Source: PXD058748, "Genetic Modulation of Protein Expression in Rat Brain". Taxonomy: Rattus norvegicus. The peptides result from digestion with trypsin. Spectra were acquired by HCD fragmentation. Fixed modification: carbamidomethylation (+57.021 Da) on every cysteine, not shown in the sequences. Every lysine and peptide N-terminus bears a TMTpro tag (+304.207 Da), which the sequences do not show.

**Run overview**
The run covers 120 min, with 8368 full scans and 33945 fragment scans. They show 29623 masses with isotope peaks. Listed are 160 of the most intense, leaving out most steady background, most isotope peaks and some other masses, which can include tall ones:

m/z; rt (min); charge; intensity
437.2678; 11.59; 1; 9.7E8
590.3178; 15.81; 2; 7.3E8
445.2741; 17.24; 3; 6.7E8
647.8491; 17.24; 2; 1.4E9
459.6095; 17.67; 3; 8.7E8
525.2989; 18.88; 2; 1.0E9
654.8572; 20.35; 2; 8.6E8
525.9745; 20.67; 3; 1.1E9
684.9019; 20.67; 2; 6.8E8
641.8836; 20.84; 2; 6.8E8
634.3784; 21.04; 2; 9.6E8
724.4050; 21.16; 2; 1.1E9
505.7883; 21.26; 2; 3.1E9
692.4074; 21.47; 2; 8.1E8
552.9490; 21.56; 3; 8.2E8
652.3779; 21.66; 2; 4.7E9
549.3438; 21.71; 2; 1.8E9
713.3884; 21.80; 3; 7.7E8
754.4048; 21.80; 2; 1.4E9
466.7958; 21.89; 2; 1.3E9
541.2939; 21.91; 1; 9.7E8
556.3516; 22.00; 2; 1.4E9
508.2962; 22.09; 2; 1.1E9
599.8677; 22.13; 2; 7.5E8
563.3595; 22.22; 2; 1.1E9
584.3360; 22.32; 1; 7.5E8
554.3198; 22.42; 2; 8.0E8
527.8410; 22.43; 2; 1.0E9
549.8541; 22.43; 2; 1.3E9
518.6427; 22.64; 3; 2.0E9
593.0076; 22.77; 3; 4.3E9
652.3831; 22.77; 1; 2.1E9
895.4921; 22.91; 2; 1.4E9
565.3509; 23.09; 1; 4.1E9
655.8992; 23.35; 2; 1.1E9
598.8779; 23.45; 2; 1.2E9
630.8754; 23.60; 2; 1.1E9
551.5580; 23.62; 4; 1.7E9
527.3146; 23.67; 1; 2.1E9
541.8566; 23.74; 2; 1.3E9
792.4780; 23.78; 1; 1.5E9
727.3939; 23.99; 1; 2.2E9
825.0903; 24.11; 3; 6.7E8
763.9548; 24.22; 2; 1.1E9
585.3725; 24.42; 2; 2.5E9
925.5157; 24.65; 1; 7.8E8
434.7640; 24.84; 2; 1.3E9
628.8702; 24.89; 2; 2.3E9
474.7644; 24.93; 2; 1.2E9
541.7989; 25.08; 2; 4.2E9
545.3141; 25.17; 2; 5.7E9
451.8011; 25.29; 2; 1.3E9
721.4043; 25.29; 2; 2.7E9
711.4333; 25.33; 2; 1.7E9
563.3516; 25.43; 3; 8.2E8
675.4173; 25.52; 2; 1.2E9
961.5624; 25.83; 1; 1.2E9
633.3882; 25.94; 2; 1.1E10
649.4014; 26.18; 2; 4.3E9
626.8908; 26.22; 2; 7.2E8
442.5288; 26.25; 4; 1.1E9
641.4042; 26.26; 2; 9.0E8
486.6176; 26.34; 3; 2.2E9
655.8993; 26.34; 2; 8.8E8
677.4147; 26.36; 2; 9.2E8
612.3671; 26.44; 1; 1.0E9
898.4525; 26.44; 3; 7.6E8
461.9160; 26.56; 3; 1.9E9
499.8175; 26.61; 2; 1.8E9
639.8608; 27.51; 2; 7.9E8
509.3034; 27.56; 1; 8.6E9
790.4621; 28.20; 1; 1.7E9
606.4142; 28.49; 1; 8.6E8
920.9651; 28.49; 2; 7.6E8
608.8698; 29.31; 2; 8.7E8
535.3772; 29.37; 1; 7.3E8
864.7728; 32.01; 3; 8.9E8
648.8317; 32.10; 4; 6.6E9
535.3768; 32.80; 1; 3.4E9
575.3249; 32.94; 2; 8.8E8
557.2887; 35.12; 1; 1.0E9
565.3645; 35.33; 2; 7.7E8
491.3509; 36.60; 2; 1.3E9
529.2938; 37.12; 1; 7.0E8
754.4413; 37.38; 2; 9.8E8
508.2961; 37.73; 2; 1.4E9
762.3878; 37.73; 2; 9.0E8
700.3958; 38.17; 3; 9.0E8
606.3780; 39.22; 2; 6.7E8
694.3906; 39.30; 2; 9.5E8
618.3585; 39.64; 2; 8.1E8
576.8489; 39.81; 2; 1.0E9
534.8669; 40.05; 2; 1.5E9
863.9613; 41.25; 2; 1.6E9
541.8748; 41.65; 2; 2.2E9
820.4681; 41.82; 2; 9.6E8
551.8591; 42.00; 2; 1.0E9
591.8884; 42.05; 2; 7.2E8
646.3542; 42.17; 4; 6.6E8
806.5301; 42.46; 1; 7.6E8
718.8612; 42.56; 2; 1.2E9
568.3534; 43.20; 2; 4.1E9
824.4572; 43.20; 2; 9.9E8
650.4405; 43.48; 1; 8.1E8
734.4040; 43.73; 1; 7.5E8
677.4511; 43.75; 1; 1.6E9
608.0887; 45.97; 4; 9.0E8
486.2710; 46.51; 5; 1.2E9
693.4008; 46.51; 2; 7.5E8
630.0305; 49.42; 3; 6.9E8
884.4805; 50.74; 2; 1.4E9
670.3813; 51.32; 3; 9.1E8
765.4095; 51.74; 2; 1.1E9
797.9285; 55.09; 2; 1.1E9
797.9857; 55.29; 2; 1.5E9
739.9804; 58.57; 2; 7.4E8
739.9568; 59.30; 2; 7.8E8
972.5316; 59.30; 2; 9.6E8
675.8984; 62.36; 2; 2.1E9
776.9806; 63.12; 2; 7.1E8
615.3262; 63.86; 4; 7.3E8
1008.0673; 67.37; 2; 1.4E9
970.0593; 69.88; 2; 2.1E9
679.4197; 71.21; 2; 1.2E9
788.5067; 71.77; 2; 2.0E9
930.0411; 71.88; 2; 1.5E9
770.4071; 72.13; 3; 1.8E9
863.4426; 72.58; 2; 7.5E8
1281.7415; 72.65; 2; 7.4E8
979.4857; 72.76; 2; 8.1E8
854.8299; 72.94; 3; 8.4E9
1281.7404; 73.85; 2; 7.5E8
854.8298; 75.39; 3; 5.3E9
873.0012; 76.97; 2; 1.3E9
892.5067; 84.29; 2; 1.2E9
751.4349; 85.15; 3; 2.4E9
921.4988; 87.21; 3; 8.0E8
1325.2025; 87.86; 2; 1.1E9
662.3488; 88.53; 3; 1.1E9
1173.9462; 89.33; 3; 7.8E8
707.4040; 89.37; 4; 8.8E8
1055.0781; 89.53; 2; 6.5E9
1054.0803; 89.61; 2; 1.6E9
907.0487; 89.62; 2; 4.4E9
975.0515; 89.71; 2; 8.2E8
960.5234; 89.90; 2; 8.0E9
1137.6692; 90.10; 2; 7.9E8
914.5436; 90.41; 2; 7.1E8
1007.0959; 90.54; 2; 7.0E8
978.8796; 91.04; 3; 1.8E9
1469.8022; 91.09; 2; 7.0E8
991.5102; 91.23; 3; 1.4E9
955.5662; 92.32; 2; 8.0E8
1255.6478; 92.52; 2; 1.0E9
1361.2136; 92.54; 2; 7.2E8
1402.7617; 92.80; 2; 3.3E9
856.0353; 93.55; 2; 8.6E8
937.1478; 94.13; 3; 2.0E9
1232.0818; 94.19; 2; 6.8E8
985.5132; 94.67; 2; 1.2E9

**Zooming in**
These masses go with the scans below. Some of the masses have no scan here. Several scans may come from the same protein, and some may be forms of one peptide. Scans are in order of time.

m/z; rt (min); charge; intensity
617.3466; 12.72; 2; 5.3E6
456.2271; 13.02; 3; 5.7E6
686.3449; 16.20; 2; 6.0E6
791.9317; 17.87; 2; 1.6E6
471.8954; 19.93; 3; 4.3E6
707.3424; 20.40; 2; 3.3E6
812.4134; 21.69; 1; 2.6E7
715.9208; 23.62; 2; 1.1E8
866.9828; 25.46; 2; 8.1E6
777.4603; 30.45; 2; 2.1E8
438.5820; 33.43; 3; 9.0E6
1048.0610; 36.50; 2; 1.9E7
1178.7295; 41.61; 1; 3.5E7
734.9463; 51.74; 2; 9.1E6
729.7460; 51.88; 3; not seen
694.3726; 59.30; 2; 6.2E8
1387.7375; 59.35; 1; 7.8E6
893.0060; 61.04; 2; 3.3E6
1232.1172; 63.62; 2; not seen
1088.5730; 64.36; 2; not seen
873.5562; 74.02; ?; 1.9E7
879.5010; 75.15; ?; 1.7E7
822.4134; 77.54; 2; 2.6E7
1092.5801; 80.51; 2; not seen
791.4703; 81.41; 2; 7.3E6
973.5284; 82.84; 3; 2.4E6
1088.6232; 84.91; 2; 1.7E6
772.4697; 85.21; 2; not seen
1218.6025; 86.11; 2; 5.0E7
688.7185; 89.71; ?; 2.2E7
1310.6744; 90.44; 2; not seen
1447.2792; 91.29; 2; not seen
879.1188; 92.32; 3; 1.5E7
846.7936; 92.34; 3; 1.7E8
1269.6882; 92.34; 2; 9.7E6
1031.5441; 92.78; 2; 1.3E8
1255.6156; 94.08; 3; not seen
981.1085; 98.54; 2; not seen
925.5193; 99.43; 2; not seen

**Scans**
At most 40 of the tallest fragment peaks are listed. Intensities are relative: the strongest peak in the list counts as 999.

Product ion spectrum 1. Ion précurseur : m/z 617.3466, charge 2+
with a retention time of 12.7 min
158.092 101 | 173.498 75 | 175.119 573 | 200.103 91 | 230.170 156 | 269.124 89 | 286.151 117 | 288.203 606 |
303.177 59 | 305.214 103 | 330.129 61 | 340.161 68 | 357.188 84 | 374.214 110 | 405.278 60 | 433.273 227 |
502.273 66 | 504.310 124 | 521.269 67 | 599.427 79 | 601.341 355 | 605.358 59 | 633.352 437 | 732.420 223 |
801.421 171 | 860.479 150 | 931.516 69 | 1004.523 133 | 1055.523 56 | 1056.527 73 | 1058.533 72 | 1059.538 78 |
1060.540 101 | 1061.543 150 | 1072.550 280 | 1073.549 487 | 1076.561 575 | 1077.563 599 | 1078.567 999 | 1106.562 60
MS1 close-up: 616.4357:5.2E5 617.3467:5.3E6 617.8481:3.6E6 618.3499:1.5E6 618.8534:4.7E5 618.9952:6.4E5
Identified fragments:
y1+ +R: 175.119
y2+ +Q: 303.177
y3+ +A: 374.214
y4+ +Q: 502.273
y5+ +V: 601.341
y7+ +AE: 801.421
b1+ +Q: 433.273
b2+ +A: 504.310
b3+ +E: 633.352
b4+ +V: 732.420
b5+ +Q: 860.479
b6+ +A: 931.516
y1-NH3+: 158.092
y2-NH3+: 286.151
y3-NH3+: 357.188
a1+: 405.278
a3+: 605.358
intact tag: 305.214
Candidate peptides:
1. QAEVQAQR	99%
Source protein: Small ribosomal subunit protein mS26 (Mrps26, Q9EPJ3)

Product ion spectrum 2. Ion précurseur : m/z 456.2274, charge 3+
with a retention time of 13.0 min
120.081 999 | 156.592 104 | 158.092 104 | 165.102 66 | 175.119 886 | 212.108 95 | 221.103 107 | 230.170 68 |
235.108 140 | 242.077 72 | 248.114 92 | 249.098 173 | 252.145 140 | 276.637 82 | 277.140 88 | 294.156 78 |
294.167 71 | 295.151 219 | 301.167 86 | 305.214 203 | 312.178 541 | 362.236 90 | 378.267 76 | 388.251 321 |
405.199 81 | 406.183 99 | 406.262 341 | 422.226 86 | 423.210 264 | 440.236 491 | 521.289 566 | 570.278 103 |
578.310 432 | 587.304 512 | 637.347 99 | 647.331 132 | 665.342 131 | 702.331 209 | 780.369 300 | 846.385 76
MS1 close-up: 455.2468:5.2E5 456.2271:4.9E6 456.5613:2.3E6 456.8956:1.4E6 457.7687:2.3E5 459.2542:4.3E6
Identified fragments:
y1+ +R: 175.119
b1+ +T: 406.262
b2+ +D: 521.289
b4+ +SG: 665.342
b5+ +D: 780.369
y1-NH3+: 158.092
b4-H2O+: 647.331
a1+: 378.267
a4+: 637.347
intact tag: 305.214
Candidate peptides:
1. TDSGDTVPDR	70%
Source protein: Voltage-dependent T-type calcium channel subunit alpha-1H (Cacna1h, Q9EQ60), if the peptide is right

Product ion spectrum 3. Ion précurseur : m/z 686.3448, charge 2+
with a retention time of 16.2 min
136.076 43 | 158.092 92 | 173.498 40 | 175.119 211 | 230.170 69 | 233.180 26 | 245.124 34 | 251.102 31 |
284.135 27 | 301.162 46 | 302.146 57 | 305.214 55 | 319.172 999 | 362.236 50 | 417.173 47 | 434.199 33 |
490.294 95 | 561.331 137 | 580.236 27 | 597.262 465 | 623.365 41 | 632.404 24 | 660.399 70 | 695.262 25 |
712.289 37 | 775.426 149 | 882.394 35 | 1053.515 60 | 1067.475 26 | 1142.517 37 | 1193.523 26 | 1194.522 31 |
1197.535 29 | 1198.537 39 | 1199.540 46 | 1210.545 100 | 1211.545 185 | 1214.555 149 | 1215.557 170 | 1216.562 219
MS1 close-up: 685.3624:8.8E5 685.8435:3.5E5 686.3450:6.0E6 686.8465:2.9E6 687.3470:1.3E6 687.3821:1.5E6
Identified fragments:
y1+ +R: 175.119
y3+ +GS: 319.172
y4+ +D: 434.199
y5+ +Y: 597.262
y6+ +D: 712.289
y8+ +AV: 882.394
b1+ +G: 362.236
b2+ +Q: 490.294
b3+ +A: 561.331
b4+ +V: 660.399
b5+ +D: 775.426
b7+ +YD: 1053.515
y1-NH3+: 158.092
y2-NH3+: 245.124
y3-H2O+: 301.162
y3-NH3+: 302.146
y4-NH3+: 417.173
y5-NH3+: 580.236
y6-NH3+: 695.262
a4+: 632.404
Imm-Y: 136.076
intact tag: 305.214
Candidate peptides:
1. GQAVDYDGSR	99%
Source protein: Protein disulfide-isomerase A4 (Pdia4, P38659)

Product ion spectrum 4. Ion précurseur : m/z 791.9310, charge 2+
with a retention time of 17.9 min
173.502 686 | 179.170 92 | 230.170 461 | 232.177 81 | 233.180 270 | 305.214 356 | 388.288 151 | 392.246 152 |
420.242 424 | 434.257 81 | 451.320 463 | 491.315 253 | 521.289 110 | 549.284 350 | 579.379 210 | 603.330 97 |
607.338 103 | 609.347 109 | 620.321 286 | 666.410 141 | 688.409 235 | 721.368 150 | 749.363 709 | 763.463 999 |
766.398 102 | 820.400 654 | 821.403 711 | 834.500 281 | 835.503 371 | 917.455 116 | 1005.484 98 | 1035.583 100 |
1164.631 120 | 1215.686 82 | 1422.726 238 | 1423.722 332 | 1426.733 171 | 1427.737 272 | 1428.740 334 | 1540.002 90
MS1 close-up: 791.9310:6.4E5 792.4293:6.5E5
Identified fragments:
y1+ +K: 451.320
y2+ +Q: 579.379
y3+ +S: 666.410
y4+ +P: 763.463
y5+ +A: 834.500
b1+ +D: 420.242
b2+ +E: 549.284
b3+ +A: 620.321
b4+ +E: 749.363
b5+ +A: 820.400
b6+ +P: 917.455
a1+: 392.246
a2+: 521.289
a4+: 721.368
intact tag: 305.214
Candidate peptides:
1. DEAEAPSQK	99%
Source protein: DNA repair protein XRCC1 (Xrcc1, Q9ESZ0)

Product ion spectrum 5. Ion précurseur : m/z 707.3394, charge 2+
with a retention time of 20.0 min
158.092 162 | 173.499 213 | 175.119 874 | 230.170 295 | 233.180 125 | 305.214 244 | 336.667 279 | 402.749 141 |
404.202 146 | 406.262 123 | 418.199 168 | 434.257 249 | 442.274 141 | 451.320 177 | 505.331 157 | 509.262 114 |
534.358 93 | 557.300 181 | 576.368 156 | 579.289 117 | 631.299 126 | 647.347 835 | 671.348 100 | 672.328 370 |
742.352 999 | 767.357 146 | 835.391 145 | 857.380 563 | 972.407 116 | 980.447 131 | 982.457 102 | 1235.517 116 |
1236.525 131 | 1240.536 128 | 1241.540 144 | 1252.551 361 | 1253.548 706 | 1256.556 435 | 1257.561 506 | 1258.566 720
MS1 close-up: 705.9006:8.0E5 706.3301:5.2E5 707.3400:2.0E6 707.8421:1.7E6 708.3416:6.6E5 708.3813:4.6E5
Identified fragments:
y1+ +R: 175.119
y4+ +FQE: 579.289
y5+ +Y: 742.352
y6+ +D: 857.380
y7+ +D: 972.407
b1+ +H: 442.274
b2+ +D: 557.300
b3+ +D: 672.328
b4+ +Y: 835.391
b4++: 418.199
b5+ +F: 982.457
y1-NH3+: 158.092
intact tag: 305.214
Candidate peptides:
1. HDDYFQER	99%
Source protein: Cleavage and polyadenylation specificity factor subunit 7 (Cpsf7, Q5XI29)

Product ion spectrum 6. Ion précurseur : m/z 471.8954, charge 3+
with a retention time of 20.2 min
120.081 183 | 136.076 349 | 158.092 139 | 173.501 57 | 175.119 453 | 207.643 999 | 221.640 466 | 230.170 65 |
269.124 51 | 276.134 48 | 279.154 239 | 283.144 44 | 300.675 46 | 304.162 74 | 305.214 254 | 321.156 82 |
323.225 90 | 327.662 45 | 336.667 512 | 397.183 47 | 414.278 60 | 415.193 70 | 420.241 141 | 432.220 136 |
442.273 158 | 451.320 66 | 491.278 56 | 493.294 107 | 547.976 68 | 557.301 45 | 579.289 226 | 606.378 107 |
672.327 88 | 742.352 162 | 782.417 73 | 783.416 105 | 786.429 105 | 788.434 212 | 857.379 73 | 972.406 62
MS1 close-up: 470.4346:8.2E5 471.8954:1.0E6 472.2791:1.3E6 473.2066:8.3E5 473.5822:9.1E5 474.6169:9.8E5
The same neutral mass as scan 5, in a different charge state and at about the same time. Recurring here: scan 5's b1+, b2+, b3+, y1+, y4+, y5+, y6+ and y7+.
Identified fragments:
y1+ +R: 175.119
y2+ +E: 304.162
y3+ +Q: 432.220
y4+ +F: 579.289
y5+ +Y: 742.352
y6+ +D: 857.379
y7+ +D: 972.406
b1+ +H: 442.273
b1++: 221.640
b2+ +D: 557.301
b2++: 279.154
b3+ +D: 672.327
b3++: 336.667
y1-NH3+: 158.092
y3-NH3+: 415.193
b3-H2O++: 327.662
a1+: 414.278
int FQ: 276.134
Imm-F: 120.081
Imm-Y: 136.076
intact tag: 305.214
Candidate peptides:
1. HDDYFQER	99%
Source protein: Cleavage and polyadenylation specificity factor subunit 7 (Cpsf7, Q5XI29)

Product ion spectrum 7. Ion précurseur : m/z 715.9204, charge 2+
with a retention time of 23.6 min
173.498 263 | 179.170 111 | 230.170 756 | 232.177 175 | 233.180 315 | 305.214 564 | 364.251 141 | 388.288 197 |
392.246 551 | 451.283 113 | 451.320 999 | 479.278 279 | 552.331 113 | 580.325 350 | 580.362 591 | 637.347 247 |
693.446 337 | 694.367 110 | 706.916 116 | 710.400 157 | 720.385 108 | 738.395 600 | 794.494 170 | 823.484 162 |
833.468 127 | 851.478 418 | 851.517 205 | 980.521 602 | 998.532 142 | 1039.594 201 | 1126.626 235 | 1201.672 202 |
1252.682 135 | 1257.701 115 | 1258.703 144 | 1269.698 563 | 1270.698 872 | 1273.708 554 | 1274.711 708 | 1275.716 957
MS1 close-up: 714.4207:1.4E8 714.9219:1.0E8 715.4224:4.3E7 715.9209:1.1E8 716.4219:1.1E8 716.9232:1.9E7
Identified fragments:
y1+ +K: 451.320
y2+ +E: 580.362
y3+ +L: 693.446
y4+ +T: 794.494
y5+ +G: 851.517
y7+ +ST: 1039.594
b1+ +S: 392.246
b2+ +S: 479.278
b3+ +T: 580.325
b4+ +G: 637.347
b5+ +T: 738.395
b6+ +L: 851.478
b7+ +E: 980.521
b5-H2O+: 720.385
b6-H2O+: 833.468
a1+: 364.251
a2+: 451.283
a3+: 552.331
a5+: 710.400
a6+: 823.484
precursor-H2O++: 706.916
intact tag: 305.214
Candidate peptides:
1. SSTGTLEK	99%
Source protein: Glypican-1 (Gpc1, P35053)

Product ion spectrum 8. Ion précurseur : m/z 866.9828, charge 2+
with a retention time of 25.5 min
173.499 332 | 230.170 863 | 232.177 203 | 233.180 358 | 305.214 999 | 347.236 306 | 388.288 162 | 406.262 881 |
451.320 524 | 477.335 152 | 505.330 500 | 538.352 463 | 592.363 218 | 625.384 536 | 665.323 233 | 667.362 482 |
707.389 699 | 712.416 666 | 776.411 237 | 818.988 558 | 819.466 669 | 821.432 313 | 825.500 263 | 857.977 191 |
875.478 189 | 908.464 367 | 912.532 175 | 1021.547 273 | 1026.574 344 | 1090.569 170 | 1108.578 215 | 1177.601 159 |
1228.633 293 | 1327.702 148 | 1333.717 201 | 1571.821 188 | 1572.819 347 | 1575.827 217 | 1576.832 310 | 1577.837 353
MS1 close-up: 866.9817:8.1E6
Identified fragments:
y1+ +K: 451.320
y2+ +S: 538.352
y3+ +S: 625.384
y4+ +S: 712.416
y5+ +L: 825.500
y6+ +S: 912.532
y7+ +N: 1026.574
y9+ +SD: 1228.633
y10+ +V: 1327.702
b1+ +T: 406.262
b2+ +V: 505.330
b3+ +S: 592.363
b4+ +D: 707.389
b5+ +N: 821.432
b6+ +S: 908.464
b7+ +L: 1021.547
b8+ +S: 1108.578
b8-H2O+: 1090.569
b9-H2O+: 1177.601
a2+: 477.335
precursor-H2O++: 857.977
intact tag: 305.214
Candidate peptides:
1. TVSDNSLSSSK	99%
Source protein: Formin-binding protein 1 (Fnbp1, Q8R511)

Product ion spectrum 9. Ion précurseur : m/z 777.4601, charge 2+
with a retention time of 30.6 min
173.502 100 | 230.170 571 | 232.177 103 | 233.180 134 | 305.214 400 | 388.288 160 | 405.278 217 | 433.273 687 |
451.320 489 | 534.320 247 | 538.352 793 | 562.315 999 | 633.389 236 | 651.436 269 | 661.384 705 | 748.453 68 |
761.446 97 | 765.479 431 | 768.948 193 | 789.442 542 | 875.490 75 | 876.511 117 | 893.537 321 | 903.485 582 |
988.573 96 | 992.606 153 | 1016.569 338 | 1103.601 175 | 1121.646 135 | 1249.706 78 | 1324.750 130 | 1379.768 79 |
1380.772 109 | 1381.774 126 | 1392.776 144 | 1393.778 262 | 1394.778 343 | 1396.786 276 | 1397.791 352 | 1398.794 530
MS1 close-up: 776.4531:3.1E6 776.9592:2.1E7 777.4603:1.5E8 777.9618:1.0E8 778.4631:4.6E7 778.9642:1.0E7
Identified fragments:
y1+ +K: 451.320
y2+ +S: 538.352
y3+ +L: 651.436
y4+ +N: 765.479
y5+ +Q: 893.537
y6+ +V: 992.606
y7+ +E: 1121.646
b1+ +Q: 433.273
b2+ +E: 562.315
b3+ +V: 661.384
b4+ +Q: 789.442
b5+ +N: 903.485
b6+ +L: 1016.569
b7+ +S: 1103.601
y4-NH3+: 748.453
y5-NH3+: 876.511
a1+: 405.278
a2+: 534.320
a3+: 633.389
a4+: 761.446
a5+: 875.490
a6+: 988.573
precursor-NH3++: 768.948
intact tag: 305.214
Candidate peptides:
1. QEVQNLSK	99%
Source protein: Dihydropyrimidinase-related protein 3 (Dpysl3, Q62952)

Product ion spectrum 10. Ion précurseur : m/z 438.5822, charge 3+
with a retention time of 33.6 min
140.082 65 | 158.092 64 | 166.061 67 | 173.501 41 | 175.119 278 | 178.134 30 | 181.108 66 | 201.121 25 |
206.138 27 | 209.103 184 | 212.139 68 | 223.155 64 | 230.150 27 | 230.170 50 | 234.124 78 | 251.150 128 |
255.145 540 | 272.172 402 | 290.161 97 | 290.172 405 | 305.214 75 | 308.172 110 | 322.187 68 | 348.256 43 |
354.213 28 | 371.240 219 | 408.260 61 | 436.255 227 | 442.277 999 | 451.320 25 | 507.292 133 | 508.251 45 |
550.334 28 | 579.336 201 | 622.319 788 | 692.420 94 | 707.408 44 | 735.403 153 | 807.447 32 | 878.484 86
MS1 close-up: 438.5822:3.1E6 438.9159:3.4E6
Identified fragments:
y1+ +R: 175.119
y2+ +P: 272.172
y3+ +V: 371.240
y4+ +A: 442.277
y5+ +H: 579.336
y5++: 290.172
y6+ +L: 692.420
y7+ +D: 807.447
y8+ +A: 878.484
b1+ +M: 436.255
b2+ +A: 507.292
b3+ +D: 622.319
b4+ +L: 735.403
y1-NH3+: 158.092
y2-NH3+: 255.145
y3-NH3+: 354.213
a1+: 408.260
a4+: 707.408
int HA-CO: 181.108
int HA: 209.103
int LH-CO: 223.155
int LH: 251.150
int HAV: 308.172
int LHA: 322.187
intact tag: 305.214
Candidate peptides:
1. MADLHAVPR	99%
Source protein: Dihydropyrimidinase-related protein 3 (Dpysl3, Q62952)

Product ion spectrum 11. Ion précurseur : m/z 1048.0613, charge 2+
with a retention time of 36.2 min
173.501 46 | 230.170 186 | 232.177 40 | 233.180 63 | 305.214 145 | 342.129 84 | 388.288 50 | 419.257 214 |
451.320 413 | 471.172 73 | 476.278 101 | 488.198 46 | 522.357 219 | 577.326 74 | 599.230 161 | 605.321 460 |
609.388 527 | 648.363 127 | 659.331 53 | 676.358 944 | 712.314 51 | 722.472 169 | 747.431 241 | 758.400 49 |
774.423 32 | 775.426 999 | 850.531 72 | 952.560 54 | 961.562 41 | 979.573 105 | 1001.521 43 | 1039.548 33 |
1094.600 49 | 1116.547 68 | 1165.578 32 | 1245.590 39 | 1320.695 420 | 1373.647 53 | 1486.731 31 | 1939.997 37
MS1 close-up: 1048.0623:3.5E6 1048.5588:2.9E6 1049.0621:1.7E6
Identified fragments:
y1+ +K: 451.320
y2+ +A: 522.357
y3+ +S: 609.388
y4+ +I: 722.472
y5+ +Q: 850.531
y6+ +E: 979.573
y7+ +D: 1094.600
y9+ +PE: 1320.695
b1+ +N: 419.257
b2+ +G: 476.278
b3+ +E: 605.321
b4+ +A: 676.358
b5+ +V: 775.426
b7+ +PE: 1001.521
b8+ +D: 1116.547
b9+ +E: 1245.590
b10+ +Q: 1373.647
b11+ +I: 1486.731
y6-H2O+: 961.562
b4-NH3+: 659.331
b5-NH3+: 758.400
a3+: 577.326
a4+: 648.363
a5+: 747.431
precursor-NH3++: 1039.548
int PED: 342.129
int PEDE: 471.172
int PEDEQ: 599.230
int PEDEQI: 712.314
intact tag: 305.214
Candidate peptides:
1. NGEAVPEDEQISAK	99%
Source protein: Kinesin heavy chain isoform 5C (Kif5c, P56536)

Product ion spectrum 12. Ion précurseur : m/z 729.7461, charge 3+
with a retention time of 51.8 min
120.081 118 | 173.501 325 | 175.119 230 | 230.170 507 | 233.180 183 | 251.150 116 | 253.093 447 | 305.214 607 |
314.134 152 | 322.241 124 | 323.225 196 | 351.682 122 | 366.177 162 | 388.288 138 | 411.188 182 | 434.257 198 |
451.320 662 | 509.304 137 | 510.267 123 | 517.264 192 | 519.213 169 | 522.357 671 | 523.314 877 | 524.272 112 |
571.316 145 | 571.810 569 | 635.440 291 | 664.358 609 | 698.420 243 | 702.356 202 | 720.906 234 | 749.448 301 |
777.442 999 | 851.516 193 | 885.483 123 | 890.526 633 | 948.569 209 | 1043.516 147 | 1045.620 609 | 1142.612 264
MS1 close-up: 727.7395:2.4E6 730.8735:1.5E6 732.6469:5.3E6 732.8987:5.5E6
Identified fragments:
y1+ +K: 451.320
y2+ +A: 522.357
y3+ +I: 635.440
y5+ +SE: 851.516
y6+ +P: 948.569
y7+ +P: 1045.620
y7++: 523.314
b5+: 664.358
b6+ +L: 777.442
b7+ +L: 890.526
b9+ +HD: 1142.612
b9++: 571.810
a6+: 749.448
int LH: 251.150
int HD: 253.093
int PSE: 314.134
int LHD: 366.177
int PPSE: 411.188
int PPSEI: 524.272
intact tag: 305.214
Candidate peptides:
1. GTSGGLLHDPPSEIAK	99%
Source protein: Divergent protein kinase domain 2A (Dipk2a, A0A0G2K1M5)

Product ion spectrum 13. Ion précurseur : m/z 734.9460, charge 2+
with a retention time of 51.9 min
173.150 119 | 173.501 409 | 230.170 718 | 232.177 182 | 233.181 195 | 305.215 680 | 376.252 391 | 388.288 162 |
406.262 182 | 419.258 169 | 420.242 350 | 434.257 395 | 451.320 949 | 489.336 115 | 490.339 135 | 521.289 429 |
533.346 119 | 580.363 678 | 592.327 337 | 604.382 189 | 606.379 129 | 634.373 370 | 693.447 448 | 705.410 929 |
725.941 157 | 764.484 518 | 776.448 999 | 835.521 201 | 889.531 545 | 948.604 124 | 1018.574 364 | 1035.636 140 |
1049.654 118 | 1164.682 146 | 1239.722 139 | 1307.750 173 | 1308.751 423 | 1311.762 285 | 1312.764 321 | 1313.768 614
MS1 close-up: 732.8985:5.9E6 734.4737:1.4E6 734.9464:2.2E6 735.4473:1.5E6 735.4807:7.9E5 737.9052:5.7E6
Identified fragments:
y1+ +K: 451.320
y2+ +E: 580.363
y3+ +I: 693.447
y4+ +A: 764.484
y5+ +A: 835.521
y6+ +L: 948.604
y7+ +S: 1035.636
b1+ +E: 434.257
b2+ +S: 521.289
b3+ +L: 634.373
b4+ +A: 705.410
b5+ +A: 776.448
b6+ +I: 889.531
b7+ +E: 1018.574
a1+: 406.262
a3+: 606.379
precursor-H2O++: 725.941
intact tag: 305.215
Candidate peptides:
1. ESLAAIEK	99%
Source protein: Sodium channel protein type 3 subunit alpha (Scn3a, P08104) (or a close relative)

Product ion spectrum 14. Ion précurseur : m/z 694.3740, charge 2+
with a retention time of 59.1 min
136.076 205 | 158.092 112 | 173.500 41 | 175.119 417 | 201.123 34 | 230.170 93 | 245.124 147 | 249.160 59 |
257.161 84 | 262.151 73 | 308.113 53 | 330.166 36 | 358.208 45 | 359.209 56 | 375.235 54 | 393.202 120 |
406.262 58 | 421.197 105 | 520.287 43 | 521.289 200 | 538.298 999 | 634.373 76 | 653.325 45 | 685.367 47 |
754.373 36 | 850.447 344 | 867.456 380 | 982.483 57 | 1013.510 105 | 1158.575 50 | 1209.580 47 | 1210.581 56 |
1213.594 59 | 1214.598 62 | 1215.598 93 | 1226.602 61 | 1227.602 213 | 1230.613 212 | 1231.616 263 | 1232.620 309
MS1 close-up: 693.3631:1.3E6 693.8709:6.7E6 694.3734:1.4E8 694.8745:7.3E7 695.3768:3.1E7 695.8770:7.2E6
Identified fragments:
y1+ +R: 175.119
y2+ +S: 262.151
y3+ +L: 375.235
y4+ +Y: 538.298
y5+ +D: 653.325
y6+ +T: 754.373
y7+ +L: 867.456
y8+ +D: 982.483
b1+ +T: 406.262
b2+ +D: 521.289
b3+ +L: 634.373
b5+ +TD: 850.447
b6+ +Y: 1013.510
y1-NH3+: 158.092
y2-NH3+: 245.124
y3-NH3+: 358.208
y4-H2O+: 520.287
precursor-H2O++: 685.367
int LS: 201.123
int DLT: 330.166
Imm-Y: 136.076
Candidate peptides:
1. TDLTDYLSR	99%
Source protein: Cytochrome b-c1 complex subunit 1, mitochondrial (Uqcrc1, Q68FY0)

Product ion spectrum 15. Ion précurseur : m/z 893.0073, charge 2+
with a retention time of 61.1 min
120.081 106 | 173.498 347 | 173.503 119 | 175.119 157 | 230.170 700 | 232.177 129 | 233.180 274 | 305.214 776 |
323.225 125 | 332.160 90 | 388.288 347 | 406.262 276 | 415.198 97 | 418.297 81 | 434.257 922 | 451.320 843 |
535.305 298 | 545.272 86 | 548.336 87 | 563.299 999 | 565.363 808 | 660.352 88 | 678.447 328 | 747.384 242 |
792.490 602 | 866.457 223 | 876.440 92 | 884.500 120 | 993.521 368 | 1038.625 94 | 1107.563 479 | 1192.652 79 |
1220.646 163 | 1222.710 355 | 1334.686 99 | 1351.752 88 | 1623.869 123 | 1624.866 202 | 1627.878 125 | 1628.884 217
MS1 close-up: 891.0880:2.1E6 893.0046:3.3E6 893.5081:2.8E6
Identified fragments:
y1+ +K: 451.320
y2+ +N: 565.363
y3+ +I: 678.447
y4+ +N: 792.490
y6+ +FV: 1038.625
y8+ +PS: 1222.710
y9+ +E: 1351.752
b1+ +E: 434.257
b2+ +E: 563.299
b3+ +P: 660.352
b4+ +S: 747.384
b6+ +FV: 993.521
b7+ +N: 1107.563
b8+ +I: 1220.646
b9+ +N: 1334.686
y2-NH3+: 548.336
b5-H2O+: 876.440
a1+: 406.262
a2+: 535.305
a8+: 1192.652
precursor-NH3++: 884.500
int PSF: 332.160
int PSFVN: 545.272
Imm-F: 120.081
intact tag: 305.214
Candidate peptides:
1. EEPSFVNINK	99%
Source protein: Erythrocyte membrane protein band 4.1 like 4B (Epb41l4b, A0A0G2K3H4)

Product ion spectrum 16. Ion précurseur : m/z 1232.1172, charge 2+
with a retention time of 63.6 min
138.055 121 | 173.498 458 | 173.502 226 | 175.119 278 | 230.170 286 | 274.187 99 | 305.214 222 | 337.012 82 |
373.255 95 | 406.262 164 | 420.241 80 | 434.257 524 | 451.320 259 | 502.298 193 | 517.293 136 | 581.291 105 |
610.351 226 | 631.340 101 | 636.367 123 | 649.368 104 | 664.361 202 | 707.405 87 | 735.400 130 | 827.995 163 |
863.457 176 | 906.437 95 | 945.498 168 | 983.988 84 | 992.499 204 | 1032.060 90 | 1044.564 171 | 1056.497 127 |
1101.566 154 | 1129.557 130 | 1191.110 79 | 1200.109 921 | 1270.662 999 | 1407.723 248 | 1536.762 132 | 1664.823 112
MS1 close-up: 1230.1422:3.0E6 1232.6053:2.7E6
Identified fragments:
y1+ +R: 175.119
y2+ +V: 274.187
y3+ +V: 373.255
y4+ +E: 502.298
y5+ +E: 631.340
y8+ +NSL: 945.498
y9+ +V: 1044.564
y11+ +PE: 1270.662
y12+ +H: 1407.723
y13+ +E: 1536.762
y14+ +Q: 1664.823
b1+ +E: 434.257
b2+ +M(+15.99): 581.291
b6+: 1056.497
b2-CH4SO+: 517.293
b3-CH4SO+: 664.361
b4-CH4SO+: 735.400
b5-CH4SO+: 863.457
b6-CH4SO+: 992.499
b7-CH4SO+: 1129.557
a1+: 406.262
precursor-CH4SO++: 1200.109
intact tag: 305.214
Candidate peptides:
1. EM(+15.99)FAQEHPEVNSLEEVVR	90%
Source protein: Malic enzyme (Me3, A0A0G2K4C6)

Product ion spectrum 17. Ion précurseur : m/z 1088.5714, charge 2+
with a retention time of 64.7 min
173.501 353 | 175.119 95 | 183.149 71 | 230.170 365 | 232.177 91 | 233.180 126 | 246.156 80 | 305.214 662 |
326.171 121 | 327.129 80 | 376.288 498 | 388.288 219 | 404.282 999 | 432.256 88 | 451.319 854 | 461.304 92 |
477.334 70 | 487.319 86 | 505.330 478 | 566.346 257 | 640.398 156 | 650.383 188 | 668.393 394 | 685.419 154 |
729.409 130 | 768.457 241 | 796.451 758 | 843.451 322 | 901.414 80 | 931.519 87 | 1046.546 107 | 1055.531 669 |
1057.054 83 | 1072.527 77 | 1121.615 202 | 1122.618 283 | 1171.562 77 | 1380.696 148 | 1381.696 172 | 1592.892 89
Identified fragments:
y1+ +K: 451.319
y2+ +D: 566.346
y3+ +Y: 729.409
y4+ +N: 843.451
y6+ +PD: 1055.531
y9+ +PLD: 1380.696
b1+ +V: 404.282
b2+ +T: 505.330
b3+ +Y: 668.393
b4+ +Q: 796.451
b7+ +PLD: 1121.615
b2-H2O+: 487.319
b3-H2O+: 650.383
a1+: 376.288
a2+: 477.334
a3+: 640.398
a4+: 768.457
int PLD: 326.171
int PDN: 327.129
intact tag: 305.214
y9+ isotope: 1381.696
Candidate peptides:
1. VTYQPLDPDNYDK	99%
Source protein: 6-phosphofructo-2-kinase/fructose-2,6-bisphosphatase 2 (Pfkfb2, Q9JJH5)

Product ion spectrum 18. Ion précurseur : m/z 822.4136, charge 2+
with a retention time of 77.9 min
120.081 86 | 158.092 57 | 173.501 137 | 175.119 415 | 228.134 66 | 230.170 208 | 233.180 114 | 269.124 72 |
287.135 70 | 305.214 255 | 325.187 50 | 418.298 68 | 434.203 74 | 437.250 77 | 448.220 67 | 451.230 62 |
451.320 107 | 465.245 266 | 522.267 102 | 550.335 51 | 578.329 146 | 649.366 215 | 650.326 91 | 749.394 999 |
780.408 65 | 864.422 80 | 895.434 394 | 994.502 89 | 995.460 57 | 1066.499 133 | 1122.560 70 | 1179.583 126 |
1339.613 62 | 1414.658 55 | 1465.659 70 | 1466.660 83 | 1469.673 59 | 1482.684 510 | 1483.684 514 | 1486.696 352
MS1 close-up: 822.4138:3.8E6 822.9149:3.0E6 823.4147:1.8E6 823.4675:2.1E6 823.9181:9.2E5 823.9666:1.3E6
Identified fragments:
y1+ +R: 175.119
y3+ +FE: 451.230
y4+ +A: 522.267
y5+ +Q: 650.326
y6+ +V: 749.394
y7+ +D: 864.422
y8+ +M: 995.460
y9+ +A: 1066.499
y10+ +L: 1179.583
b1+ +C: 465.245
b2+ +L: 578.329
b3+ +A: 649.366
b4+ +M: 780.408
b5+ +D: 895.434
b6+ +V: 994.502
b7+ +Q: 1122.560
y1-NH3+: 158.092
y2-NH3+: 287.135
y3-NH3+: 434.203
a1+: 437.250
a2+: 550.335
int VQ: 228.134
Imm-F: 120.081
intact tag: 305.214
Candidate peptides:
1. CLAMDVQAFER	99%
Source protein: cAMP-dependent protein kinase type II-beta regulatory subunit (Prkar2b, P12369)

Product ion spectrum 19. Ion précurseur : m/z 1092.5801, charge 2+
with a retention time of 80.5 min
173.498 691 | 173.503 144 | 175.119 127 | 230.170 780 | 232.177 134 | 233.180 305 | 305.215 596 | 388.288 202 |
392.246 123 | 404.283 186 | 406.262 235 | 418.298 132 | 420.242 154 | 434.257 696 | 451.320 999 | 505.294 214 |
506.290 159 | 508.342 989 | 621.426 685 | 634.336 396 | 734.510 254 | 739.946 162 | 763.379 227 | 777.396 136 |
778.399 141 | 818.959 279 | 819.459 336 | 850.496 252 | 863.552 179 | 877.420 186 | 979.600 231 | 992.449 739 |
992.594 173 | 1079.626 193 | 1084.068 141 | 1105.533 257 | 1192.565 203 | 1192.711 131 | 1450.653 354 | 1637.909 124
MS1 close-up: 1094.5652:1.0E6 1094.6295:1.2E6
Identified fragments:
y1+ +K: 451.320
y2+ +G: 508.342
y3+ +L: 621.426
y4+ +I: 734.510
y5+ +E: 863.552
y6+ +E: 992.594
y7+ +S: 1079.626
y8+ +L: 1192.711
b1+ +E: 434.257
b2+ +A: 505.294
b3+ +E: 634.336
b4+ +E: 763.379
b5+ +N: 877.420
b6+ +D: 992.449
b7+ +L: 1105.533
b8+ +S: 1192.565
b10+ +EE: 1450.653
a1+: 406.262
precursor-NH3++: 1084.068
intact tag: 305.215
Candidate peptides:
1. EAEENDLSEEILGK	99%
Source protein: Disks large-associated protein 2 (Dlgap2, P97837)

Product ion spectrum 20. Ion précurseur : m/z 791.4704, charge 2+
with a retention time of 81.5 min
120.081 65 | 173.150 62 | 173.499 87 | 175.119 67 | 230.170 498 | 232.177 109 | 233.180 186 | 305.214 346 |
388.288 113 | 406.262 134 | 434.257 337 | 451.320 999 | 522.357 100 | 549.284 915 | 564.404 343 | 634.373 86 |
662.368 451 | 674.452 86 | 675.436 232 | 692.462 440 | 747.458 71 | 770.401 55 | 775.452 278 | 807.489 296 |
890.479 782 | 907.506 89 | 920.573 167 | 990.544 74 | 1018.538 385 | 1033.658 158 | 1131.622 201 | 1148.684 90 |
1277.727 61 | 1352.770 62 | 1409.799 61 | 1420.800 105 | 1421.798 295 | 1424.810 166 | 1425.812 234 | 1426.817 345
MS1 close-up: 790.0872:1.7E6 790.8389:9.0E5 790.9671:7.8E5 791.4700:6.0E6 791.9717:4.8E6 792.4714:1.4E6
Identified fragments:
y1+ +K: 451.320
y2+ +L: 564.404
y3+ +Q: 692.462
y4+ +D: 807.489
y5+ +L: 920.573
y6+ +L: 1033.658
y7+ +D: 1148.684
b1+ +E: 434.257
b2+ +D: 549.284
b3+ +L: 662.368
b4+ +L: 775.452
b5+ +D: 890.479
b6+ +Q: 1018.538
b7+ +L: 1131.622
y3-H2O+: 674.452
y3-NH3+: 675.436
a1+: 406.262
a3+: 634.373
a4+: 747.458
a6+: 990.544
intact tag: 305.214
Candidate peptides:
1. EDLLDQLK	99%
Source protein: NF-kappa-B-repressing factor (Nkrf, A0A0U1RRZ3)

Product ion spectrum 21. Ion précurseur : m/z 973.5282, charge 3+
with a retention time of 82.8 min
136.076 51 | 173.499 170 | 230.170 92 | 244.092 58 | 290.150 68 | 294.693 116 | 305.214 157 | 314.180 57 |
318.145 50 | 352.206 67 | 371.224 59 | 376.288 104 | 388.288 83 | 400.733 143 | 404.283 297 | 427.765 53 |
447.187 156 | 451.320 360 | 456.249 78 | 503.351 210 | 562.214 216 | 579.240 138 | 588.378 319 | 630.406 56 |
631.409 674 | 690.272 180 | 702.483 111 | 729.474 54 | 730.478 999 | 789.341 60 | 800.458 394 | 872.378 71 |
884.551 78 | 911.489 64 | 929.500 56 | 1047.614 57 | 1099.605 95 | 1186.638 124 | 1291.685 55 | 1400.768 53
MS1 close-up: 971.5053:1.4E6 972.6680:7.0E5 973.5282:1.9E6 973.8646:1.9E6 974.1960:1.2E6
Identified fragments:
y1+ +K: 451.320
y2+ +H: 588.378
y2++: 294.693
y3++ +D: 352.206
y4+ +P: 800.458
y4++: 400.733
y5+ +E: 929.500
y7+ +GL: 1099.605
y8+ +S: 1186.638
y10+ +TI: 1400.768
b1+ +V: 404.283
b2+ +V: 503.351
b3+ +Q: 631.409
b4+ +V: 730.478
b6+ +PG: 884.551
b7+ +Y: 1047.614
b9+ +ED: 1291.685
y5-H2O+: 911.489
y5-H2O++: 456.249
a1+: 376.288
a4+: 702.483
int DQ: 244.092
int PGY: 318.145
int PGYE: 447.187
int PGYED: 562.214
int PGYEDQ: 690.272
Imm-Y: 136.076
intact tag: 305.214
Candidate peptides:
1. VVQVPGYEDQVTISGLEPDHK	99%
Source protein: Tenascin XB (Tnxb, A0A8I6AJ44)

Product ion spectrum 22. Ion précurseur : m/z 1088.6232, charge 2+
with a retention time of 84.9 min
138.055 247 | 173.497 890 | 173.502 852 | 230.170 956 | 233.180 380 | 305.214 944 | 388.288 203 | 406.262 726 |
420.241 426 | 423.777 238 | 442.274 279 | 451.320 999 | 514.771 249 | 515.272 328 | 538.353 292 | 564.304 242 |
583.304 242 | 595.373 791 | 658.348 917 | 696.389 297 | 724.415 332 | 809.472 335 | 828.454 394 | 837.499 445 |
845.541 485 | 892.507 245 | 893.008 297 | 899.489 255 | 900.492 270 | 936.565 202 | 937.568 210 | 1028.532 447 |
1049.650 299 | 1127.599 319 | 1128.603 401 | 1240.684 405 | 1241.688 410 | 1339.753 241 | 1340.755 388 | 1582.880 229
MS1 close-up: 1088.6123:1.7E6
Identified fragments:
y1+ +K: 451.320
y2+ +S: 538.353
y3+ +G: 595.373
y4+ +E: 724.415
y5+ +L: 837.499
y6+ +V: 936.565
y7+ +L: 1049.650
b1+ +T: 406.262
b3+ +HD: 658.348
b5+ +GL: 828.454
b6+ +A: 899.489
b7+ +E: 1028.532
b7++: 514.771
b8+ +V: 1127.599
b8++: 564.304
b9+ +L: 1240.684
b10+ +V: 1339.753
intact tag: 305.214
b6+ isotope: 900.492
y6+ isotope: 937.568
b8+ isotope: 1128.603
b9+ isotope: 1241.688
b10+ isotope: 1340.755
Candidate peptides:
1. THDGLAEVLVLEGSK	99%
Source protein: APC membrane recruitment protein 2 (Amer2, A0A0G2JWK6)

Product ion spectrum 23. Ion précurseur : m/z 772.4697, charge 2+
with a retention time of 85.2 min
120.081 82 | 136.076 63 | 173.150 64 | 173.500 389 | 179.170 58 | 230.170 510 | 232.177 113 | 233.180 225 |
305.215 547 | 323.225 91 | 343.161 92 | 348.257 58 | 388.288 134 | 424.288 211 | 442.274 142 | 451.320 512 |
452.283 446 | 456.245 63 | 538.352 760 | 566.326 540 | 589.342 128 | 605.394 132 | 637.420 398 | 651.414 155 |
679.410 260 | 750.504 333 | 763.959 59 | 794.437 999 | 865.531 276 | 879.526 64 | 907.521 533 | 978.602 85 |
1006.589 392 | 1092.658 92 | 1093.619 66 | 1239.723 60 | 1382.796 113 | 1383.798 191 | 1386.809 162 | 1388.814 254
Identified fragments:
y1+ +K: 451.320
y2+ +S: 538.352
y3+ +V: 637.420
y4+ +L: 750.504
y5+ +D: 865.531
y7+ +NI: 1092.658
b1+ +F: 452.283
b2+ +N: 566.326
b3+ +I: 679.410
b4+ +D: 794.437
b5+ +L: 907.521
b6+ +V: 1006.589
b7+ +S: 1093.619
a1+: 424.288
a3+: 651.414
a5+: 879.526
precursor-NH3++: 763.959
int NID: 343.161
int NIDL: 456.245
Imm-F: 120.081
intact tag: 305.215
Candidate peptides:
1. FNIDLVSK	99%
Source protein: Rab proteins geranylgeranyltransferase component A (Chml, A0A8I6AAJ7)

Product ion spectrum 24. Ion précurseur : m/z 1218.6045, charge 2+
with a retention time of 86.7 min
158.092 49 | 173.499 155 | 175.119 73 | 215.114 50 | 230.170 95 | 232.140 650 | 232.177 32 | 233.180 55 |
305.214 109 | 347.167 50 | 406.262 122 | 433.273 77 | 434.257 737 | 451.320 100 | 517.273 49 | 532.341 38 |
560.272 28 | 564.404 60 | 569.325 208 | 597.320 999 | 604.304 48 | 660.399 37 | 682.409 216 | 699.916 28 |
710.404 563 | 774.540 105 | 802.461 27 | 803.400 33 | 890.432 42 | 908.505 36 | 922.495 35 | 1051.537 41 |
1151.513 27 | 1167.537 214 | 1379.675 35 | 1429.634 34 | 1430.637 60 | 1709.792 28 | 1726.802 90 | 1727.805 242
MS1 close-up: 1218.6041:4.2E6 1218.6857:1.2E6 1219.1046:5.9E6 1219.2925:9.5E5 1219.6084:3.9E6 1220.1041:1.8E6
Identified fragments:
y1+ +R: 175.119
y2+ +G: 232.140
y3+ +D: 347.167
y5+ +AV: 517.273
y6+ +S: 604.304
y8+ +AQ: 803.400
y9+ +S: 890.432
y11+ +NY: 1167.537
y13+ +FD: 1429.634
y16+ +PTV: 1726.802
b1+ +E: 434.257
b2+ +Y: 597.320
b3+ +I: 710.404
b5+ +PT: 908.505
y1-NH3+: 158.092
y2-NH3+: 215.114
a1+: 406.262
a2+: 569.325
a3+: 682.409
int PTVFD: 560.272
intact tag: 305.214
Candidate peptides:
1. EYIPTVFDNYSAQSAVDGR	99%
Source protein: Rho-related GTP-binding protein RhoG (Rhog, Q32PX6)

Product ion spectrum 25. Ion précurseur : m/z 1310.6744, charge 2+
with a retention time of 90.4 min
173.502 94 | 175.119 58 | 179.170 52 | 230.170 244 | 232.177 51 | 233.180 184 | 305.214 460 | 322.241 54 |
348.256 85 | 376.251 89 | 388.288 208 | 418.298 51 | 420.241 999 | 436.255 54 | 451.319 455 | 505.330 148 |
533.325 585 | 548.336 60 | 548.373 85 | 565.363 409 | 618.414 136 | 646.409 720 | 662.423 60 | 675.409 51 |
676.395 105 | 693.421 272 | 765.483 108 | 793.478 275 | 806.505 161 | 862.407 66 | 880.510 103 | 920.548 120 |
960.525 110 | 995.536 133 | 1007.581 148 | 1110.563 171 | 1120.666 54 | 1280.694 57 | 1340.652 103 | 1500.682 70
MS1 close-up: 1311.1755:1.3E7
Identified fragments:
y1+ +K: 451.319
y2+ +N: 565.363
y3+ +Q: 693.421
y4+ +L: 806.505
y5+ +N: 920.548
y6+ +S: 1007.581
y7+ +L: 1120.666
y8+ +C: 1280.694
b1+ +D: 420.241
b2+ +L: 533.325
b3+ +L: 646.409
b4+ +F: 793.478
b5+ +S: 880.510
b6+ +D: 995.536
b7+ +D: 1110.563
b9+ +TE: 1340.652
b10+ +C: 1500.682
y2-NH3+: 548.336
y3-H2O+: 675.409
y3-NH3+: 676.395
y12-NH3++: 862.407
a2+: 505.330
a3+: 618.414
a4+: 765.483
intact tag: 305.214
Candidate peptides:
1. DLLFSDDTECLSNLQNK	99%
Source protein: Inhibitor of carbonic anhydrase (Inhca, A0ABK0LXQ3)

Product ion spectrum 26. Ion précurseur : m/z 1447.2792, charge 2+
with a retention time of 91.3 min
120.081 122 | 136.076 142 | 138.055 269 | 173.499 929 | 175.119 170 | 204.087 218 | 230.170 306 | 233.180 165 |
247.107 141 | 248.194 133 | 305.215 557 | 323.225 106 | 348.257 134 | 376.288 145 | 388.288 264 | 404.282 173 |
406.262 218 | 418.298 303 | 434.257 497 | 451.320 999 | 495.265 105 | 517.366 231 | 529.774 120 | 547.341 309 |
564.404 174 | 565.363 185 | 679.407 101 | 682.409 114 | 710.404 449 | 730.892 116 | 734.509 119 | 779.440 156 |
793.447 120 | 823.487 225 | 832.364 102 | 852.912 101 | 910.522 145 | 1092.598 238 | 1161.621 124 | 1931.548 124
Identified fragments:
y1+ +K: 451.320
y2+ +N: 565.363
y3+ +N: 679.407
y4+ +N: 793.447
y7+ +GLE: 1092.598
b1+ +E: 434.257
b2+ +L: 547.341
b3+ +Y: 710.404
b4+ +L: 823.487
b5+ +S: 910.522
b7+ +HN: 1161.621
b10++ +GIE: 730.892
a1+: 406.262
a3+: 682.409
Imm-Y: 136.076
intact tag: 305.215
Candidate peptides:
1. ELYLSHNGIEVIEGLENNNK	99%
Source protein: Protein phosphatase 1 regulatory subunit 7 (Ppp1r7, Q5HZV9)

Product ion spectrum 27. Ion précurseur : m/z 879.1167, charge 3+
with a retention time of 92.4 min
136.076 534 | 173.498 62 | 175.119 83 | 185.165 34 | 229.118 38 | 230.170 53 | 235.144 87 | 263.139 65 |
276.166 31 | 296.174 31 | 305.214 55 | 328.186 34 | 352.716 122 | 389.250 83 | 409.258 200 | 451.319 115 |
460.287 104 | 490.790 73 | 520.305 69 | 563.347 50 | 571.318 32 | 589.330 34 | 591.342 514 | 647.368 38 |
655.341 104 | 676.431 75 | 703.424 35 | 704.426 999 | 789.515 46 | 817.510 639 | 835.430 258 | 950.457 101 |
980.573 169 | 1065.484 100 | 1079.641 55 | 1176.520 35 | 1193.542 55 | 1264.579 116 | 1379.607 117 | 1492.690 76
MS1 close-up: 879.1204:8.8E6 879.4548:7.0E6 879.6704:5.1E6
Identified fragments:
y1+ +R: 175.119
y2+ +T: 276.166
y3+ +L: 389.250
y4+ +A: 460.287
y5+ +E: 589.330
b3+ +GTG: 520.305
b4+ +A: 591.342
b5+ +L: 704.426
b6+ +I: 817.510
b7+ +Y: 980.573
b8+ +V: 1079.641
y5-H2O+: 571.318
y7-CH4SO+: 835.430
y8-CH4SO+: 950.457
y9-CH4SO+: 1065.484
y10-CH4SO+: 1193.542
y11-CH4SO+: 1264.579
y12-CH4SO+: 1379.607
y13-CH4SO+: 1492.690
a4+: 563.347
a5+: 676.431
a6+: 789.515
int ID: 229.118
int YV-CO: 235.144
int YV: 263.139
int VID: 328.186
Imm-Y: 136.076
intact tag: 305.214
Candidate peptides:
1. GTGALIYVIDAQDDYM(+15.99)EALTR	99%
Source protein: Ras-related GTP-binding protein (Rragc, A0ABK0LH83)

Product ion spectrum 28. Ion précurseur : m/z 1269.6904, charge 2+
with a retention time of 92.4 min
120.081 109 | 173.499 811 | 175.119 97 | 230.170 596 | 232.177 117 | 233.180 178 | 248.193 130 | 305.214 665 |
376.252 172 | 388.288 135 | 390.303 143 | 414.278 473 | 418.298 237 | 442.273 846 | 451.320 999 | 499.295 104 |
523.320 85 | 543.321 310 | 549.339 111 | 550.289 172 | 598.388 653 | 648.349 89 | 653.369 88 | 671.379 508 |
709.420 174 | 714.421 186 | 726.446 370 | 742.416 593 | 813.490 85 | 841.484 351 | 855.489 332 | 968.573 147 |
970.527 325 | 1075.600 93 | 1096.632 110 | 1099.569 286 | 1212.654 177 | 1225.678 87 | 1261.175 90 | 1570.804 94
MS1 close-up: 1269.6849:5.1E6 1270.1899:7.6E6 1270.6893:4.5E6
Identified fragments:
y1+ +K: 451.320
y2+ +F: 598.388
y3+ +Q: 726.446
y4+ +E: 855.489
y5+ +L: 968.573
y6+ +Q: 1096.632
y7+ +E: 1225.678
b1+ +H: 442.273
b2+ +T: 543.321
b3+ +Q: 671.379
b4+ +A: 742.416
b5+ +V: 841.484
b6+ +E: 970.527
b7+ +E: 1099.569
b8+ +L: 1212.654
b11+ +TEQ: 1570.804
y3-NH3+: 709.420
b3-H2O+: 653.369
b9-H2O++: 648.349
a1+: 414.278
a4+: 714.421
a5+: 813.490
precursor-NH3++: 1261.175
Imm-F: 120.081
intact tag: 305.214
Candidate peptides:
1. HTQAVEELTEQLEQFK	99%
Source protein: Myosin heavy chain 11 (Myh11, A0A8I5ZNN9)

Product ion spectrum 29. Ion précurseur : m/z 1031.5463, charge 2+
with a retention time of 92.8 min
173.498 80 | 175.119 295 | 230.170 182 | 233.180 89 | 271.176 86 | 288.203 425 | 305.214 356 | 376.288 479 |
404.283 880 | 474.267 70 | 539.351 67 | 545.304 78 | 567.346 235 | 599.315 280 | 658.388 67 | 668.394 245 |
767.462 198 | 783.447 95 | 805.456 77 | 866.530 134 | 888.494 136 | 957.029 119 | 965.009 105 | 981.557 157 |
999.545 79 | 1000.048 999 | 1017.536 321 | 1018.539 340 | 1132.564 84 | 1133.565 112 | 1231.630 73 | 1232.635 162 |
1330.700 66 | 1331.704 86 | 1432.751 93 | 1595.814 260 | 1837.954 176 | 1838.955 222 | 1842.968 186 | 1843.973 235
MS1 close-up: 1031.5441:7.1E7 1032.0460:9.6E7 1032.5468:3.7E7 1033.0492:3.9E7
Identified fragments:
y1+ +R: 175.119
y2+ +I: 288.203
y4+ +GE: 474.267
y5+ +A: 545.304
y6+ +L: 658.388
y7+ +F: 805.456
b1+ +V: 404.283
b2+ +Y: 567.346
b3+ +T: 668.394
b4+ +V: 767.462
b5+ +V: 866.530
b6+ +D: 981.557
y2-NH3+: 271.176
y8-CH4SO+: 888.494
y9-CH4SO+: 1017.536
y10-CH4SO+: 1132.564
y11-CH4SO+: 1231.630
y12-CH4SO+: 1330.700
a1+: 376.288
a2+: 539.351
precursor-CH4SO++: 999.545
intact tag: 305.214
y9-CH4SO+ isotope: 1018.539
y10-CH4SO+ isotope: 1133.565
y12-CH4SO+ isotope: 1331.704
Candidate peptides:
1. VYTVVDEM(+15.99)FLAGEIR	99%
Source protein: AP-2 complex subunit sigma (Ap2s1, P62744)

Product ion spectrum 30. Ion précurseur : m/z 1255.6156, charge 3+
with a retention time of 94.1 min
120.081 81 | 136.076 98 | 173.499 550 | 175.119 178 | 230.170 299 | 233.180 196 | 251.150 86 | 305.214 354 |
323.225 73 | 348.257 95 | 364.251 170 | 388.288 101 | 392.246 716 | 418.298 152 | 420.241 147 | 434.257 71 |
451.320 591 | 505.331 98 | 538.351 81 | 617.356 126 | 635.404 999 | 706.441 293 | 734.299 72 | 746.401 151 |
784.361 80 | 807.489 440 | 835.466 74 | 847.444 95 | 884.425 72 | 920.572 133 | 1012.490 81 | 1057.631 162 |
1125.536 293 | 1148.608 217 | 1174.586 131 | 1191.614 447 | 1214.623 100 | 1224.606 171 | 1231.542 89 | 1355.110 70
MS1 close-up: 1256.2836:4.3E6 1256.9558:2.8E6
Identified fragments:
y1+ +K: 451.320
y2+ +S: 538.351
y3+ +P: 635.404
y4+ +A: 706.441
y5+ +T: 807.489
y6+ +I: 920.572
y7+ +H: 1057.631
b1+ +S: 392.246
b3+ +PQ: 617.356
b4+ +E: 746.401
b5+ +T: 847.444
b7+ +YD: 1125.536
b8+ +V: 1224.606
b18++: 1231.542
a1+: 364.251
int HL: 251.150
int PQETYD: 734.299
Imm-F: 120.081
Imm-Y: 136.076
intact tag: 305.214
Candidate peptides:
1. SPQETYDVYCYVDHLDGDVFHITAPSK	99%
Source protein: Versican core protein (Fragments) (Vcan, Q9ERB4)

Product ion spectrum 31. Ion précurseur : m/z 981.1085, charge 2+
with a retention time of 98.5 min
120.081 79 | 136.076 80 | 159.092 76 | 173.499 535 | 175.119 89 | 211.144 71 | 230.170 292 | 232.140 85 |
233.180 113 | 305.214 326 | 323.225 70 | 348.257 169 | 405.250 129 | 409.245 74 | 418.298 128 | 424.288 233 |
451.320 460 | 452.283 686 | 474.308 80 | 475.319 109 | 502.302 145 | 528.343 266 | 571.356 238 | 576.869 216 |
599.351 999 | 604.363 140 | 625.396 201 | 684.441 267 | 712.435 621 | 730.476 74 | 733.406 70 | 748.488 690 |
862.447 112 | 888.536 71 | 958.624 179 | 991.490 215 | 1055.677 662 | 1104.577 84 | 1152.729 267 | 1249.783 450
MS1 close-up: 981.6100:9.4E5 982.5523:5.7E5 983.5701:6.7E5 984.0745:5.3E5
Identified fragments:
y1+ +K: 451.320
y4+ +PSL: 748.488
y6+ +PL: 958.624
y7+ +P: 1055.677
y7++: 528.343
y8+ +P: 1152.729
y8++: 576.869
y9+ +P: 1249.783
y9++: 625.396
b1+ +F: 452.283
b2+ +F: 599.351
b3+ +L: 712.435
y4-H2O+: 730.476
b5-H2O+: 888.536
a1+: 424.288
a2+: 571.356
a3+: 684.441
int LP: 211.144
int LPPP: 405.250
int PPPPL: 502.302
Imm-F: 120.081
intact tag: 305.214
Candidate peptides:
1. FFLPPPPLPSLK	99%
Source protein: Protein SERAC1 (Serac1, A0ABK0L0E4)

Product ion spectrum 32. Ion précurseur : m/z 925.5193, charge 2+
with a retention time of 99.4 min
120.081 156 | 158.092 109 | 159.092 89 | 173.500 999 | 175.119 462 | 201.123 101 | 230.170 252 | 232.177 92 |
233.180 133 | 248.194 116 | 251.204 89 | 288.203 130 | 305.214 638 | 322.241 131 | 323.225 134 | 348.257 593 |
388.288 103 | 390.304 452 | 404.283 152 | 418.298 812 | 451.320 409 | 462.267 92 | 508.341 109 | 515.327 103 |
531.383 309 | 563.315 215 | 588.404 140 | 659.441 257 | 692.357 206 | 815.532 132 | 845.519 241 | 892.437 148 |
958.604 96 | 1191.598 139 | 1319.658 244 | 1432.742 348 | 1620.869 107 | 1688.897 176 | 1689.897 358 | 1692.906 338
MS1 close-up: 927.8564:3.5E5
Identified fragments:
y1+ +R: 175.119
y2+ +L: 288.203
y4+ +SS: 462.267
y5+ +T: 563.315
y6+ +E: 692.357
y8+ +AE: 892.437
y10+ +WL: 1191.598
y12+ +GA: 1319.658
y13+ +L: 1432.742
b1+ +I: 418.298
b2+ +L: 531.383
b3+ +G: 588.404
b4+ +A: 659.441
b5+ +W: 845.519
b6+ +L: 958.604
y1-NH3+: 158.092
a1+: 390.304
int SL: 201.123
Imm-W: 159.092
intact tag: 305.214
Candidate peptides:
1. ILGAWLAEETSSLR	99%
Source protein: Neurochondrin (Ncdn, O35095)

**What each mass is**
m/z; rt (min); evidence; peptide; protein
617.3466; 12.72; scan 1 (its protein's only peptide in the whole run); QAEVQAQR; Mrps26 (rests on one peptide)
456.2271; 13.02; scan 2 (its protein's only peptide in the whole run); TDSGDTVPDR (uncertain); Cacna1h, if the peptide is right (rests on one peptide)
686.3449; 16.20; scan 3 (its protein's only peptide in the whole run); GQAVDYDGSR; Pdia4 (rests on one peptide)
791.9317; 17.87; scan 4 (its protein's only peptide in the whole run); DEAEAPSQK; Xrcc1 (rests on one peptide)
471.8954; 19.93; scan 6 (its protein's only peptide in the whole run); HDDYFQER; Cpsf7 (rests on one peptide)
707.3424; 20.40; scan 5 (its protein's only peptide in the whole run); HDDYFQER; Cpsf7 (rests on one peptide)
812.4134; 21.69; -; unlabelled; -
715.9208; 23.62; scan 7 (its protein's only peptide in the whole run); SSTGTLEK; Gpc1 (rests on one peptide)
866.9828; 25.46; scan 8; TVSDNSLSSSK; Fnbp1
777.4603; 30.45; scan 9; QEVQNLSK; Dpysl3
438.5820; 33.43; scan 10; MADLHAVPR; Dpysl3
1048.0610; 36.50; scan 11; NGEAVPEDEQISAK; Kif5c
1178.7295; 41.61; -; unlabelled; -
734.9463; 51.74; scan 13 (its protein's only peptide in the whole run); ESLAAIEK; Scn3a (or a close relative) (rests on one peptide)
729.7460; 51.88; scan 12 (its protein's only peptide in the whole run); GTSGGLLHDPPSEIAK; Dipk2a (rests on one peptide)
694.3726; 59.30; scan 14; TDLTDYLSR; Uqcrc1
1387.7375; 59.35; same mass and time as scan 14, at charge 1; TDLTDYLSR; Uqcrc1
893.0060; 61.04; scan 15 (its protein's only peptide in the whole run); EEPSFVNINK; Epb41l4b (rests on one peptide)
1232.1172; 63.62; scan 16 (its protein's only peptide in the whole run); EM(+15.99)FAQEHPEVNSLEEVVR; Me3 (rests on one peptide)
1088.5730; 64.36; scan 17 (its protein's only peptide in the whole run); VTYQPLDPDNYDK; Pfkfb2 (rests on one peptide)
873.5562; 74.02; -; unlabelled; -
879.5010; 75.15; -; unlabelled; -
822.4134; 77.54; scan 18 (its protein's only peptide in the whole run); CLAMDVQAFER; Prkar2b (rests on one peptide)
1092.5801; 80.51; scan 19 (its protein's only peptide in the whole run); EAEENDLSEEILGK; Dlgap2 (rests on one peptide)
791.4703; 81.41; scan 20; EDLLDQLK; Nkrf
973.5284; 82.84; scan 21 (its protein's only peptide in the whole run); VVQVPGYEDQVTISGLEPDHK; Tnxb (rests on one peptide)
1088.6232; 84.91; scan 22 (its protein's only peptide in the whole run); THDGLAEVLVLEGSK; Amer2 (rests on one peptide)
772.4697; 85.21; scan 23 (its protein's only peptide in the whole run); FNIDLVSK; Chml (rests on one peptide)
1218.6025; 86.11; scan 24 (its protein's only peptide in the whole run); EYIPTVFDNYSAQSAVDGR; Rhog (rests on one peptide)
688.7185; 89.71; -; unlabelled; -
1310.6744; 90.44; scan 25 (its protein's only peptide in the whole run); DLLFSDDTECLSNLQNK; Inhca (rests on one peptide)
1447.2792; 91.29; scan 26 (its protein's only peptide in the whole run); ELYLSHNGIEVIEGLENNNK; Ppp1r7 (rests on one peptide)
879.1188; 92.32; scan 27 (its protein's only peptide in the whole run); GTGALIYVIDAQDDYM(+15.99)EALTR; Rragc (rests on one peptide)
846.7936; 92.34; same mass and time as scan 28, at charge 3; HTQAVEELTEQLEQFK; Myh11
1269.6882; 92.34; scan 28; HTQAVEELTEQLEQFK; Myh11
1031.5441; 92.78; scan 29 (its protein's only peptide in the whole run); VYTVVDEM(+15.99)FLAGEIR; Ap2s1 (rests on one peptide)
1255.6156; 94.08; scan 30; SPQETYDVYCYVDHLDGDVFHITAPSK; Vcan
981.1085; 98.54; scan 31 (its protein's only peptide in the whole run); FFLPPPPLPSLK; Serac1 (rests on one peptide)
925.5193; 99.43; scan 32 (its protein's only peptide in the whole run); ILGAWLAEETSSLR; Ncdn (rests on one peptide)

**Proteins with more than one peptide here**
- Scans 9 and 10: 2 peptides of Dihydropyrimidinase-related protein 3 (Dpysl3, Q62952). These scans cover residues 150-157 and 488-496 of its 570 residues.